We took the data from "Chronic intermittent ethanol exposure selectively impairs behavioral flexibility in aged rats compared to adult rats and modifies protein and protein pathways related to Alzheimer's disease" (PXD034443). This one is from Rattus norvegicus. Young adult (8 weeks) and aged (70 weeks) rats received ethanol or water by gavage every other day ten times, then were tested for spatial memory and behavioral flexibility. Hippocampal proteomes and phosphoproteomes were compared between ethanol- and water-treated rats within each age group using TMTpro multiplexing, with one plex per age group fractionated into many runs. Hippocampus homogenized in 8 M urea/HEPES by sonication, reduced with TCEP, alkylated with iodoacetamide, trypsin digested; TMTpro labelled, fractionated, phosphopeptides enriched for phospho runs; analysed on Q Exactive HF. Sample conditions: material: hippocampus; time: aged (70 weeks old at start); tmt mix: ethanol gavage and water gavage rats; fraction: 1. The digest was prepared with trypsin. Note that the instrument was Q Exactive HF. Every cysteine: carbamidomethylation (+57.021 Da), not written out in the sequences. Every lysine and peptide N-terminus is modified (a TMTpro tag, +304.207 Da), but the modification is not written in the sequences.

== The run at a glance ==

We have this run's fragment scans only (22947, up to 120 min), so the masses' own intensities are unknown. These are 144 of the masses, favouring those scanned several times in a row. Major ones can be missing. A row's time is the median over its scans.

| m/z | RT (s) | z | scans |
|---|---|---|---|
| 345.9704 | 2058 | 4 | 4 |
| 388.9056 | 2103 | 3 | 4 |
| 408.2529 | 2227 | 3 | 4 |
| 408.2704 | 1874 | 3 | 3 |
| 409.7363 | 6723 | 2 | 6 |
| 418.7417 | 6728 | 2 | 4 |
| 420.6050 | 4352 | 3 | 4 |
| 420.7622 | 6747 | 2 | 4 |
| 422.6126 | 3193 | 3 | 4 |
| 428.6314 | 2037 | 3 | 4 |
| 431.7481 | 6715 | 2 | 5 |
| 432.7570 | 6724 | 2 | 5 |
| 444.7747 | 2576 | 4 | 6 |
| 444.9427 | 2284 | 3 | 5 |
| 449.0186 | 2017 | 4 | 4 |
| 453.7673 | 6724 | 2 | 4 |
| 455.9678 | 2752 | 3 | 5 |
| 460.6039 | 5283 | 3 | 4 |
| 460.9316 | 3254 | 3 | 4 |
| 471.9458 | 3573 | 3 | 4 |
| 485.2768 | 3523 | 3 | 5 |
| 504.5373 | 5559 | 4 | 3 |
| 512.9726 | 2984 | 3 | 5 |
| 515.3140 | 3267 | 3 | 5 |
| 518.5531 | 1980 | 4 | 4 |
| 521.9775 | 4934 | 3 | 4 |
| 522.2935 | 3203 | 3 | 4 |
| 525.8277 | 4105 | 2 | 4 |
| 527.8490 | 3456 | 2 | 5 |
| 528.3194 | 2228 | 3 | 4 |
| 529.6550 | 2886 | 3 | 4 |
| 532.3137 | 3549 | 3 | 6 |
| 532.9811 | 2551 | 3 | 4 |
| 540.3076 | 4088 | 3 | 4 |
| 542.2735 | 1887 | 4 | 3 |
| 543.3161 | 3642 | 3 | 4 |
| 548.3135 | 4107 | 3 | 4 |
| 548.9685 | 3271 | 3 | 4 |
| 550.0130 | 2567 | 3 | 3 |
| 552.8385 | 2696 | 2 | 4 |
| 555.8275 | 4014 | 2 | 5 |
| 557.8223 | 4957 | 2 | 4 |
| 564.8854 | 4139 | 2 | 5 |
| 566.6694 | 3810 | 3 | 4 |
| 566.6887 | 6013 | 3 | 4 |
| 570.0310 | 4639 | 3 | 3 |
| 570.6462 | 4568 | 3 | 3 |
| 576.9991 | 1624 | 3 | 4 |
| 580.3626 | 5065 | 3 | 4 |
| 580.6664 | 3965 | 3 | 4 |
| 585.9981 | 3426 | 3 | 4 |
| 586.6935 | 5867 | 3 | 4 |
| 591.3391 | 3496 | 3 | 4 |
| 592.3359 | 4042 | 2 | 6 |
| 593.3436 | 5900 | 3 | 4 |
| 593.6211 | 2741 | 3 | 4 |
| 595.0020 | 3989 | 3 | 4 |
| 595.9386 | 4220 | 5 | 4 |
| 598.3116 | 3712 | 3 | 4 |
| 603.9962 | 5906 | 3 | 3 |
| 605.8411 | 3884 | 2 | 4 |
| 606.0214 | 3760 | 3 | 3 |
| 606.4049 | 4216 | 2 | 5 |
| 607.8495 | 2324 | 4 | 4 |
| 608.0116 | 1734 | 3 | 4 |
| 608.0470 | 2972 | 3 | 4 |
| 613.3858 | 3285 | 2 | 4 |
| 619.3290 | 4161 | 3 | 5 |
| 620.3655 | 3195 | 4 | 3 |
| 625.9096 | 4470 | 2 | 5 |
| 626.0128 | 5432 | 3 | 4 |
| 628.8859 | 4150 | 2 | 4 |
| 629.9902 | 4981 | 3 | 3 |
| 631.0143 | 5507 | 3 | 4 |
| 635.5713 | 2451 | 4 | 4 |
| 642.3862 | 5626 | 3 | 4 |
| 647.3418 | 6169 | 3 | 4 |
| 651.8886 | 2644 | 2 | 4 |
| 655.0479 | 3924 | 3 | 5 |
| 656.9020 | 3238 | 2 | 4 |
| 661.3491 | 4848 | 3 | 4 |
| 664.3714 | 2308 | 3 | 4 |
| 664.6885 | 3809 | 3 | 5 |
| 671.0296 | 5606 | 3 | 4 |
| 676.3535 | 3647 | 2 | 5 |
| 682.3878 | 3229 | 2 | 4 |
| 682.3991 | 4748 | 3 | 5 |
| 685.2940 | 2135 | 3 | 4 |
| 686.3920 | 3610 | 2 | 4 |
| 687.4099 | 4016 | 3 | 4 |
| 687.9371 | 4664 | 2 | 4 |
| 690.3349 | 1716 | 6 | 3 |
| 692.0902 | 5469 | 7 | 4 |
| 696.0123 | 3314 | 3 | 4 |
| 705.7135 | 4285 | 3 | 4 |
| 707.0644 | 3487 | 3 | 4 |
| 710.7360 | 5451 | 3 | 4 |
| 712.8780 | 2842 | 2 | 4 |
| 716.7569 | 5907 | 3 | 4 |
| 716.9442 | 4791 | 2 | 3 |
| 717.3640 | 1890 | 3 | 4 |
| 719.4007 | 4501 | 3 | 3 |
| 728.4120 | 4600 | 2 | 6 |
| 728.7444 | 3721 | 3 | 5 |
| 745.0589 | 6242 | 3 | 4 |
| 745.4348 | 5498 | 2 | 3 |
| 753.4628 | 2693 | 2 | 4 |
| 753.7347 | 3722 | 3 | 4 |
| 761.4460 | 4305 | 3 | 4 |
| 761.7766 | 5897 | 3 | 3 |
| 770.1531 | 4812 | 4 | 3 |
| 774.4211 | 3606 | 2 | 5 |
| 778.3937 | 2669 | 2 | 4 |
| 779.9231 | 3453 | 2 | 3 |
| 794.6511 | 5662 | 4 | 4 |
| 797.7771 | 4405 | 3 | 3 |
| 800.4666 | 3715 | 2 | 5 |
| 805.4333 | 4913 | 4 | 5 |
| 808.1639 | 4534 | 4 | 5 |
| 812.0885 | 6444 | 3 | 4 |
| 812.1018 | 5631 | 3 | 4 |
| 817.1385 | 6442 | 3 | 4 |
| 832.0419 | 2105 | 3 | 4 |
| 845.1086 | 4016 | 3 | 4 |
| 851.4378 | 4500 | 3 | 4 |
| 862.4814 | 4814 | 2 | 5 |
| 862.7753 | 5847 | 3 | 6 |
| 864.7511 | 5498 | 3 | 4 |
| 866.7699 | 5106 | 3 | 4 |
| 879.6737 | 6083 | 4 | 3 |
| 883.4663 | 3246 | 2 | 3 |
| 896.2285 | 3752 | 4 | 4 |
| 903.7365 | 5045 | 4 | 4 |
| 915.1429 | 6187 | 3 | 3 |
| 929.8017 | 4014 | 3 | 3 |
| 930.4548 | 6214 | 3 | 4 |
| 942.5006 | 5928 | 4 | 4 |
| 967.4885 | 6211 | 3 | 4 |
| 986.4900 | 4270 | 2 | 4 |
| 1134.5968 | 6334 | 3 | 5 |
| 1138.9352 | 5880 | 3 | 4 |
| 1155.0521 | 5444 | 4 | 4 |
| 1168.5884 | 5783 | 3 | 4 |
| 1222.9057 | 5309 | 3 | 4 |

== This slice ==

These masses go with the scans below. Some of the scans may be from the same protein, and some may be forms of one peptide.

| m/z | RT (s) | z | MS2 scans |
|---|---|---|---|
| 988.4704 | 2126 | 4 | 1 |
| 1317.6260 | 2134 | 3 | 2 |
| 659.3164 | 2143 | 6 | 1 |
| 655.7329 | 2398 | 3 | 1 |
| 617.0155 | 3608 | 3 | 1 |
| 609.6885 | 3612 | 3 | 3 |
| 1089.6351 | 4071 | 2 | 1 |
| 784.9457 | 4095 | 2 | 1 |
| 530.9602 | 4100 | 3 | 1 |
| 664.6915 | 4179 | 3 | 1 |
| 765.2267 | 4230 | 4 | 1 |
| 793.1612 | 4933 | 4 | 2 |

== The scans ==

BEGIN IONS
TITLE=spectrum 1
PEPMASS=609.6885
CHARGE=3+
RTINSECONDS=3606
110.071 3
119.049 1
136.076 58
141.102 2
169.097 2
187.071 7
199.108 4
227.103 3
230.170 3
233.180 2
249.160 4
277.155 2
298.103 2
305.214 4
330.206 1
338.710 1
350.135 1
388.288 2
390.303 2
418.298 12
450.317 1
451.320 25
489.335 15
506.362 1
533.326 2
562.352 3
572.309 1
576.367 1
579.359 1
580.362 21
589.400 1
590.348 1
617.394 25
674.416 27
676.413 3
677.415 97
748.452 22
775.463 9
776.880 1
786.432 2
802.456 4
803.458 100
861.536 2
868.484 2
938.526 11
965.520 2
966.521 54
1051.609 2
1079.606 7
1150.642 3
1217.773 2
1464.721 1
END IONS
What it could be:
- LAQGEYIAPEK, 99%
Source protein: Long-chain-fatty-acid--CoA ligase 1 (Acsl1, P18163) (or a close relative)
Ions assigned: 136.076 Y immonium, 141.102 int(AP-CO), 169.097 int(AP), 187.071 int(GE), 199.108 int(PE-CO), 227.103 int(PE), 249.160 int(YI-CO), 277.155 int(YI), 305.214 intact tag, 330.206 y(3)-H2O²⁺, 350.135 int(GEY), 390.303 a(1), 418.298 b(1), 451.320 y(1), 489.335 b(2), 562.352 y(2)-H2O, 580.362 y(2), 589.400 a(3), 617.394 b(3), 674.416 b(4), 677.415 y(3), 748.452 y(4), 775.463 a(5), 786.432 b(5)-NH3, 803.458 b(5), 861.536 y(5), 938.526 a(6), 966.521 b(6), 1051.609 a(7), 1079.606 b(7), 1150.642 b(8)

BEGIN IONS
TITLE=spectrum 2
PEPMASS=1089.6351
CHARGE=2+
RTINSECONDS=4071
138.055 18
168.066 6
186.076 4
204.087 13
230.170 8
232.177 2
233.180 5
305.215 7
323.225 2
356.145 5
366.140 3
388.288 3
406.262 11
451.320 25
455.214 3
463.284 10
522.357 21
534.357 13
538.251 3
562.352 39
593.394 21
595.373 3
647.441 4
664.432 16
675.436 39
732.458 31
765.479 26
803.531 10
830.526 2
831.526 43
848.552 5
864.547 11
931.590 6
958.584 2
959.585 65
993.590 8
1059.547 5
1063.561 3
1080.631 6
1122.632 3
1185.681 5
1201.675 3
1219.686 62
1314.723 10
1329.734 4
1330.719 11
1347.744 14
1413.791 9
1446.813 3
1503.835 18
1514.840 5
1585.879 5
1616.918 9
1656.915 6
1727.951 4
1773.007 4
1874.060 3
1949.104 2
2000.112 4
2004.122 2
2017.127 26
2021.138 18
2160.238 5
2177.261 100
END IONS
What it could be:
- TGVIGVQPEEVTAAAK, 99%
Source protein: Deubiquitinating protein VCPIP1 (Vcpip1, Q8CF97)
Ions assigned: 305.215 intact tag, 356.145 int(PEE), 406.262 b(1), 451.320 y(1), 455.214 int(PEEV), 463.284 b(2), 522.357 y(2), 534.357 a(3), 562.352 b(3), 593.394 y(3), 647.441 a(4), 664.432 y(4), 675.436 b(4), 732.458 b(5), 765.479 y(5), 803.531 a(6), 831.526 b(6), 864.547 y(6), 931.590 a(7), 959.585 b(7), 993.590 y(7), 1080.631 precursor-H2O²⁺, 1122.632 y(8), 1185.681 b(9), 1201.675 y(9)-H2O, 1219.686 y(9), 1314.723 b(10), 1329.734 y(10)-H2O, 1330.719 y(10)-NH3, 1347.744 y(10), 1413.791 b(11), 1446.813 y(11), 1503.835 y(12), 1514.840 b(12), 1585.879 b(13), 1616.918 y(13), 1656.915 b(14), 1727.951 b(15), 1773.007 y(15)

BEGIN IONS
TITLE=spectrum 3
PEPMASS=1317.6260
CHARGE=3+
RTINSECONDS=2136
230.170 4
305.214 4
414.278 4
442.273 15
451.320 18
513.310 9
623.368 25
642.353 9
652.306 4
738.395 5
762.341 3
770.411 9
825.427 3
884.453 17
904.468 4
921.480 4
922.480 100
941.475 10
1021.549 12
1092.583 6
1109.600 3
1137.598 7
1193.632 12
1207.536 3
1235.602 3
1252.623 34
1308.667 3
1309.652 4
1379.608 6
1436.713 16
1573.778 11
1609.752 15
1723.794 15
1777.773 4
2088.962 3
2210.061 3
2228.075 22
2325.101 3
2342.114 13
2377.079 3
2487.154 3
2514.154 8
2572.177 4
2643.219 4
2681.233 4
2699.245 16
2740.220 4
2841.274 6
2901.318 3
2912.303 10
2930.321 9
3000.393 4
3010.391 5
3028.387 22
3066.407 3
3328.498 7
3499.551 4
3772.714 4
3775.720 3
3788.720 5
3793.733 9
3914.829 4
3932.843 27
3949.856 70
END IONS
What it could be:
- HAEQNGPVDGQGDNPGTQAAEHGADTAVPSDGDK, 99%
Source protein: Heat shock 70 kDa protein 4 (Hspa4, O88600)
Ions assigned: 305.214 intact tag, 414.278 a(1), 442.273 b(1), 451.320 y(1), 513.310 b(2), 623.368 y(3), 642.353 b(3), 738.395 y(4), 770.411 b(4), 825.427 y(5), 884.453 b(5), 904.468 y(6)-H2O, 922.480 y(6), 941.475 b(6), 1021.549 y(7), 1092.583 y(8), 1109.600 a(8), 1137.598 b(8), 1193.632 y(9), 1235.602 b(9)-NH3, 1252.623 b(9), 1308.667 y(10), 1309.652 b(10), 1436.713 y(12), 1573.778 y(13), 1609.752 b(13), 1723.794 b(14), 2088.962 b(18)-H2O, 2210.061 y(20)-H2O, 2228.075 y(20), 2325.101 y(21)-NH3, 2342.114 y(21), 2514.154 y(23), 2572.177 b(23), 2643.219 b(24), 2681.233 y(25)-H2O, 2699.245 y(25), 2740.220 b(25)-H2O, 2841.274 b(26)-H2O, 2912.303 b(27)-H2O, 2930.321 b(27), 3010.391 y(28), 3328.498 b(31)

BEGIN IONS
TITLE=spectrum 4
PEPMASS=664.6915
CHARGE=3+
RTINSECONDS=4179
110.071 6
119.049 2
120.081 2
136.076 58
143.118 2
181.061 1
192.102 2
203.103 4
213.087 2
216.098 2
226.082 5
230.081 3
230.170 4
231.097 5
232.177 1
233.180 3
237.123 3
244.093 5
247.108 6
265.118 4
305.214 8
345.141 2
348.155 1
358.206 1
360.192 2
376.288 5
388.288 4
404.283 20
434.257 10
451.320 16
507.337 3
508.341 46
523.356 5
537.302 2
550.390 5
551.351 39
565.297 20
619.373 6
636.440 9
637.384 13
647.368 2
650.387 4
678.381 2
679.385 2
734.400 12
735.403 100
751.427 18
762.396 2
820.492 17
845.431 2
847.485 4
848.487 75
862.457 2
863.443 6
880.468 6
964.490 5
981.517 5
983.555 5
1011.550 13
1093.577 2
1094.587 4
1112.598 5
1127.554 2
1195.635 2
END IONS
What it could be:
- EMLGLYTENEGK, 99%
Source protein: Heat shock 70 kDa protein 4 (Hspa4, O88600)
Ions assigned: 136.076 Y immonium, 203.103 int(TE-CO), 213.087 int(TE-H2O), 216.098 int(EN-CO), 226.082 int(EN-H2O), 231.097 int(TE), 237.123 int(YT-CO), 244.093 int(EN), 247.108 int(YT-H2O), 265.118 int(YT), 305.214 intact tag, 345.141 int(TEN), 434.257 b(1), 451.320 y(1), 508.341 y(2), 537.302 a(2), 565.297 b(2), 619.373 y(3)-H2O, 637.384 y(3), 650.387 a(3), 678.381 b(3), 734.400 y(4)-NH3, 735.403 b(4), 751.427 y(4), 820.492 a(5), 848.487 b(5), 862.457 y(5)-H2O, 863.443 y(5)-NH3, 880.468 y(5), 964.490 y(6)-NH3, 981.517 y(6), 983.555 a(6), 1011.550 b(6), 1094.587 b(7)-H2O, 1112.598 b(7), 1127.554 y(7)-NH3

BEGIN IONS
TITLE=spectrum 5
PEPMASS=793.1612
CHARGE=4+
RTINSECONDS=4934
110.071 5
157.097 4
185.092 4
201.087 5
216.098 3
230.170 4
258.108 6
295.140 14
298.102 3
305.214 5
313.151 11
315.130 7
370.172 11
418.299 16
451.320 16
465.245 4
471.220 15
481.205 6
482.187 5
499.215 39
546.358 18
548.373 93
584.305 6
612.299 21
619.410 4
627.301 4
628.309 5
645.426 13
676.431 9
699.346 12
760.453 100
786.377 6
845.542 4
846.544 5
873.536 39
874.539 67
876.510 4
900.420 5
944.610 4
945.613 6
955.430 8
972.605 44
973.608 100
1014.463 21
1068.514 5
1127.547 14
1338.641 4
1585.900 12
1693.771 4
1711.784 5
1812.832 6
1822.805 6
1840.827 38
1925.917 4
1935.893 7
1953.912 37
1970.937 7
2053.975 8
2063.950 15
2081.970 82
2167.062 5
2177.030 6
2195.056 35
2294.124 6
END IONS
What it could be:
- CYASNNLGTAMSHEIQLVAEGAPK, 99%
Source protein: Neural cell adhesion molecule L1 (L1cam, Q05695)
Ions assigned: 110.071 H immonium, 201.087 int(AE), 258.108 int(AEG), 305.214 intact tag, 451.320 y(1), 465.245 b(1), 548.373 y(2), 619.410 y(3), 628.309 b(2), 676.431 y(4), 699.346 b(3), 786.377 b(4), 876.510 y(6), 900.420 b(5), 1014.463 b(6), 1127.547 b(7), 1338.641 b(10)-H2O, 1693.771 b(13)-H2O, 1711.784 b(13), 1812.832 a(14), 1822.805 b(14)-H2O, 1840.827 b(14), 1925.917 a(15), 1935.893 b(15)-H2O, 1953.912 b(15), 2053.975 a(16), 2063.950 b(16)-H2O, 2081.970 b(16), 2167.062 a(17), 2177.030 b(17)-H2O, 2195.056 b(17), 2294.124 b(18)

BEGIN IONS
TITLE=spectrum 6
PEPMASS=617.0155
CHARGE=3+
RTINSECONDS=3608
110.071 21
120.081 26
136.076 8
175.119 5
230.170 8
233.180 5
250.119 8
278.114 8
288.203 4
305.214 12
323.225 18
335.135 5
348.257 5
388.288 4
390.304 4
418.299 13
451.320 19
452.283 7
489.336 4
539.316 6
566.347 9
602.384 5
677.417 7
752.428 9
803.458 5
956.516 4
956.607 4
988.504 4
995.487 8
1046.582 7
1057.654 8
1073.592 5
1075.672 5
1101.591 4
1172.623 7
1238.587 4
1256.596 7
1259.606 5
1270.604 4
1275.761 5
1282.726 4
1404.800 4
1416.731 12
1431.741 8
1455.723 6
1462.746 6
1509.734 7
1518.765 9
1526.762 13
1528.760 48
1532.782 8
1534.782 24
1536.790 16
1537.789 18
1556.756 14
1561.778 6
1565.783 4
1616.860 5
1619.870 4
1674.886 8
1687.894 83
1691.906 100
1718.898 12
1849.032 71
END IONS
What it could be: no peptide assigned

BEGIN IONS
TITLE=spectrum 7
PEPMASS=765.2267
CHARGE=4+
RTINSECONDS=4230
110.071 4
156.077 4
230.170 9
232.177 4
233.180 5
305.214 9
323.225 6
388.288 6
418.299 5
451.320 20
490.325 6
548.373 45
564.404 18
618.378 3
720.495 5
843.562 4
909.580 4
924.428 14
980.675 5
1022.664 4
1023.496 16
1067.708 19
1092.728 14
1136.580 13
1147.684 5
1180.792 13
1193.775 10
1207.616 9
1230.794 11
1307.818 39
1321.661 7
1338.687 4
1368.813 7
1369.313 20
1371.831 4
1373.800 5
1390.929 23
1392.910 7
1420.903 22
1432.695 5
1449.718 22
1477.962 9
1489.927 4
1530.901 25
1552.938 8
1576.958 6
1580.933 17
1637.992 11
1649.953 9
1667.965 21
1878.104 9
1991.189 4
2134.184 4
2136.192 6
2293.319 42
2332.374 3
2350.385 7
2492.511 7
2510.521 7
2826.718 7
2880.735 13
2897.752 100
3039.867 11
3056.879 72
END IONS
What it could be:
- IKELTNICSPIISKPK, 99%
Source protein: Heat shock 70 kDa protein 4 (Hspa4, O88600)
Ions assigned: 305.214 intact tag, 418.299 b(1), 451.320 y(1), 490.325 b(3)²⁺, 548.373 y(2), 843.562 int(PIISK), 980.675 y(3), 1067.708 y(4), 1092.728 b(4), 1180.792 y(5), 1193.775 b(5), 1307.818 b(6), 1390.929 y(7), 1392.910 a(7), 1420.903 b(7), 1477.962 y(8), 1552.938 a(8), 1580.933 b(8), 1637.992 y(9), 1649.953 b(9)-H2O, 1667.965 b(9), 1878.104 b(11), 1991.189 b(12), 2492.511 b(14)-H2O, 2510.521 b(14)

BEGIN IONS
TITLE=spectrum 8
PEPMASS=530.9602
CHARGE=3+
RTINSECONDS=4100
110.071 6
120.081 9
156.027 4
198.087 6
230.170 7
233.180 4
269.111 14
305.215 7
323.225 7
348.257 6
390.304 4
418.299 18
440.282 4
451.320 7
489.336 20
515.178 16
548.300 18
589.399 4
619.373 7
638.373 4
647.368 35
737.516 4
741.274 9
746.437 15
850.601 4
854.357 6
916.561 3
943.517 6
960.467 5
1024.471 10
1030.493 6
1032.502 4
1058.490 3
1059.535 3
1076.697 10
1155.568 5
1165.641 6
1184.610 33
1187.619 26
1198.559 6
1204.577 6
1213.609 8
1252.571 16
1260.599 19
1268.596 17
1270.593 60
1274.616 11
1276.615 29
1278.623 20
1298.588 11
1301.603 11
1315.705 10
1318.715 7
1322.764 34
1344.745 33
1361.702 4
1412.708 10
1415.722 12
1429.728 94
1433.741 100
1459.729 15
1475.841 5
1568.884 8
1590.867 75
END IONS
What it could be:
- KLPEMDID plus a sodium ion in place of a proton (+21.982 Da), site not determined, 40%
Source protein: Heat shock 70 kDa protein 4 (Hspa4, O88600), if the peptide is right
Ions assigned: 156.027 y(1), 269.111 y(2), 305.215 intact tag, 515.178 y(4), 737.516 b(1), 741.274 y(6), 850.601 b(2), 854.357 y(7), 1076.697 b(4), 1322.764 b(6), 1590.867 precursor

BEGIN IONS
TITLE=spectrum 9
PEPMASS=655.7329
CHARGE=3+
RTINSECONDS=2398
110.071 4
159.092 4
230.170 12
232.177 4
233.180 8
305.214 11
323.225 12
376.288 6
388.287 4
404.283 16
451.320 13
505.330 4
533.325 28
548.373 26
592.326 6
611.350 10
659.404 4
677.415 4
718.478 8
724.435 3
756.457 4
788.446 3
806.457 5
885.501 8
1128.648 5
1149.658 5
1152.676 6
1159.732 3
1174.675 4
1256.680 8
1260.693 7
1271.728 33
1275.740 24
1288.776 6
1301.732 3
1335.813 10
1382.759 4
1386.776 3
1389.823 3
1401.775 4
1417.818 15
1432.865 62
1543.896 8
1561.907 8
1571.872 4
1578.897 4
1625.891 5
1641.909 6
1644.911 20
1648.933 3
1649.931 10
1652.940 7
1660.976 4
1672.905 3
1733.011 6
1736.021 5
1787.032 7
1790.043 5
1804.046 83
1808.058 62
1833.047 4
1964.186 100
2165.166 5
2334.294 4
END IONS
What it could be:
- VEPPKEEPK, 99%
Source protein: Heat shock 70 kDa protein 4 (Hspa4, O88600)
Ions assigned: 305.214 intact tag, 376.288 a(1), 404.283 b(1), 451.320 y(1), 505.330 a(2), 533.325 b(2), 548.373 y(2), 659.404 y(3)-H2O, 677.415 y(3), 756.457 int(EPPK), 788.446 y(4)-H2O, 806.457 y(4), 885.501 int(PPKEE), 1159.732 b(5), 1288.776 b(6), 1335.813 y(6), 1389.823 a(7), 1417.818 b(7), 1432.865 y(7), 1543.896 y(8)-H2O, 1561.907 y(8)

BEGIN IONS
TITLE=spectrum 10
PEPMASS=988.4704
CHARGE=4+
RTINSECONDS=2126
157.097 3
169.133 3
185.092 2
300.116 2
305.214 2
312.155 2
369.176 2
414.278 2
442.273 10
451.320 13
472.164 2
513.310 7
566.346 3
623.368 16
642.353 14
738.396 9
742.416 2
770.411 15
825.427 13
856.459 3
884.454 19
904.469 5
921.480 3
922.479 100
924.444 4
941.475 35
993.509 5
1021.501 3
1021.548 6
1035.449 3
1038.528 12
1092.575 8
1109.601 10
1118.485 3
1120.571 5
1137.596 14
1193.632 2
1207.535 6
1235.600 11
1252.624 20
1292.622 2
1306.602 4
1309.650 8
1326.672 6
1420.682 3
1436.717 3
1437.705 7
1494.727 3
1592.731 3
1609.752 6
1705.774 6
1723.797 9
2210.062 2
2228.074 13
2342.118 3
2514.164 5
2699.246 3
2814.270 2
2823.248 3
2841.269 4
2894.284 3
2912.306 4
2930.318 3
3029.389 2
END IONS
Same neutral mass as scan 3, at another charge and at about the same time. Shared peaks include that scan's y(7), y(8), y(9), y(12), y(20), y(21), y(23) and y(25).
What it could be:
- HAEQNGPVDGQGDNPGTQAAEHGADTAVPSDGDK, 99%
Source protein: Heat shock 70 kDa protein 4 (Hspa4, O88600)
Ions assigned: 157.097 int(PS-CO), 185.092 int(PS), 305.214 intact tag, 312.155 int(PVD), 369.176 int(GPVD), 414.278 a(1), 442.273 b(1), 451.320 y(1), 472.164 int(PSDGD), 513.310 b(2), 566.346 y(2), 623.368 y(3), 642.353 b(3), 738.396 y(4), 742.416 a(4), 770.411 b(4), 825.427 y(5), 856.459 a(5), 884.454 b(5), 904.469 y(6)-H2O, 922.479 y(6), 924.444 b(6)-NH3, 941.475 b(6), 1021.501 b(7)-NH3, 1021.548 y(7), 1038.528 b(7), 1092.575 y(8), 1109.601 a(8), 1120.571 b(8)-NH3, 1137.596 b(8), 1193.632 y(9), 1235.600 b(9)-NH3, 1252.624 b(9), 1292.622 b(10)-NH3, 1309.650 b(10), 1420.682 b(11)-NH3, 1436.717 y(12), 1437.705 b(11), 1494.727 b(12), 1592.731 b(13)-NH3, 1609.752 b(13), 1705.774 b(14)-H2O, 1723.797 b(14), 2210.062 y(20)-H2O, 2228.074 y(20), 2342.118 y(21), 2514.164 y(23), 2699.246 y(25), 2814.270 y(26), 2841.269 b(26)-H2O, 2912.306 b(27)-H2O, 2930.318 b(27), 3029.389 b(28)

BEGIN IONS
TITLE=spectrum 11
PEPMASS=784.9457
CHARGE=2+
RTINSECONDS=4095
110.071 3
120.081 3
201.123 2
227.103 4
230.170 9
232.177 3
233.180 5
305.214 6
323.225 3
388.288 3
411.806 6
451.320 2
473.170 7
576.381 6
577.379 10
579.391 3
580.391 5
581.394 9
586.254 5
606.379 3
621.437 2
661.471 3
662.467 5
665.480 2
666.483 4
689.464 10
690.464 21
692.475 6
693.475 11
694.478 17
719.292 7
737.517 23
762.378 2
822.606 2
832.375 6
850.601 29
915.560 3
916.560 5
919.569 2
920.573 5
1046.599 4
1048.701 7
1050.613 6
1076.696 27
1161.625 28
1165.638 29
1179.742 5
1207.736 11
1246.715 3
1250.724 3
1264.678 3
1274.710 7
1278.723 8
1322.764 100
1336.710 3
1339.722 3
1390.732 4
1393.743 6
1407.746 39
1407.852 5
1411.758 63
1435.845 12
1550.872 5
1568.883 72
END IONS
What it could be:
- KLPEMDID, 99%
Source protein: Heat shock 70 kDa protein 4 (Hspa4, O88600)
Ions assigned: 305.214 intact tag, 473.170 int(PEMD), 586.254 int(PEMDI), 719.292 y(6), 737.517 b(1), 822.606 a(2), 832.375 y(7), 850.601 b(2), 1048.701 a(4), 1076.696 b(4), 1179.742 a(5), 1207.736 b(5), 1322.764 b(6), 1407.852 a(7), 1435.845 b(7), 1568.883 precursor

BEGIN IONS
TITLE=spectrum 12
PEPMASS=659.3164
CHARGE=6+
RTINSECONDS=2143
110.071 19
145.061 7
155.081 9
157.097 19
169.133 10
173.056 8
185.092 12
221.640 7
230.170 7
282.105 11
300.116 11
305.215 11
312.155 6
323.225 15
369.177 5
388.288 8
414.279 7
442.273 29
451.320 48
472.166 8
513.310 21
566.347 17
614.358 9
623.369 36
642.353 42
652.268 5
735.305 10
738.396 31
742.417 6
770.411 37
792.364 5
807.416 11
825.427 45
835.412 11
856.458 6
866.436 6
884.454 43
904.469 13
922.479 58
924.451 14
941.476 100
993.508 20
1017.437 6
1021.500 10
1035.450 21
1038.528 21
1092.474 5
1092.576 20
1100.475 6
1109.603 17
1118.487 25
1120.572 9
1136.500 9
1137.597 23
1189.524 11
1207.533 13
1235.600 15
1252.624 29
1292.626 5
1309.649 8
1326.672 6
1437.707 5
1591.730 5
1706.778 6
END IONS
The same neutral mass as scan 3, at another charge and at about the same time. Recurring here: that scan's b(9), b(10), y(1), y(3), y(4), y(5), y(6) and y(8).
What it could be:
- HAEQNGPVDGQGDNPGTQAAEHGADTAVPSDGDK, 99%
Source protein: Heat shock 70 kDa protein 4 (Hspa4, O88600)
Ions assigned: 110.071 H immonium, 145.061 int(DG-CO), 155.081 int(GP), 157.097 int(PS-CO), 173.056 int(DG), 185.092 int(PS), 221.640 b(1)²⁺, 305.215 intact tag, 312.155 int(PVD), 369.177 int(GPVD), 414.279 a(1), 442.273 b(1), 451.320 y(1), 472.166 int(PSDGD), 513.310 b(2), 566.347 y(2), 614.358 a(3), 623.369 y(3), 642.353 b(3), 738.396 y(4), 742.417 a(4), 770.411 b(4), 807.416 y(5)-H2O, 825.427 y(5), 856.458 a(5), 866.436 b(5)-H2O, 884.454 b(5), 904.469 y(6)-H2O, 922.479 y(6), 924.451 b(6)-NH3, 941.476 b(6), 1021.500 b(7)-NH3, 1038.528 b(7), 1092.576 y(8), 1109.603 a(8), 1120.572 b(8)-NH3, 1137.597 b(8), 1235.600 b(9)-NH3, 1252.624 b(9), 1292.626 b(10)-NH3, 1309.649 b(10), 1437.707 b(11), 1591.730 b(13)-H2O, 1706.778 b(14)-NH3

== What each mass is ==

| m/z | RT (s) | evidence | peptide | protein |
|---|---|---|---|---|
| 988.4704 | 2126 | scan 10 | HAEQNGPVDGQGDNPGTQAAEHGADTAVPSDGDK | Hspa4 |
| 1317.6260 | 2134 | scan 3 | HAEQNGPVDGQGDNPGTQAAEHGADTAVPSDGDK | Hspa4 |
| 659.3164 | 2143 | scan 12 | HAEQNGPVDGQGDNPGTQAAEHGADTAVPSDGDK | Hspa4 |
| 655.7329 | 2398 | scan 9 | VEPPKEEPK | Hspa4 |
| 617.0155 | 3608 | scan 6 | unassigned | - |
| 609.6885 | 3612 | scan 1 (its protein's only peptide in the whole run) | LAQGEYIAPEK | Acsl1 (or a close relative) (rests on one peptide) |
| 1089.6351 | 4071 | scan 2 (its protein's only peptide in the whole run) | TGVIGVQPEEVTAAAK | Vcpip1 (rests on one peptide) |
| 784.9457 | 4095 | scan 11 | KLPEMDID | Hspa4 |
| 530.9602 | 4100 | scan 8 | KLPEMDID with a sodium ion in place of a proton (+21.982 Da) (unlocalised) (only a guess) | Hspa4, if the peptide is right |
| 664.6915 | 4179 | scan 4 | EMLGLYTENEGK | Hspa4 |
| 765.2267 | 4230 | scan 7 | IKELTNICSPIISKPK | Hspa4 |
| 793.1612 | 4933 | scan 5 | CYASNNLGTAMSHEIQLVAEGAPK | L1cam |

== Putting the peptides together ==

- Scans 3, 4, 7, 9, 10, 11 and 12: 5 peptides of Heat shock 70 kDa protein 4 (Hspa4, O88600). These scans cover residues 592-603, 772-787 and 790-840 of its 840 residues. Scan 8 may belong here too.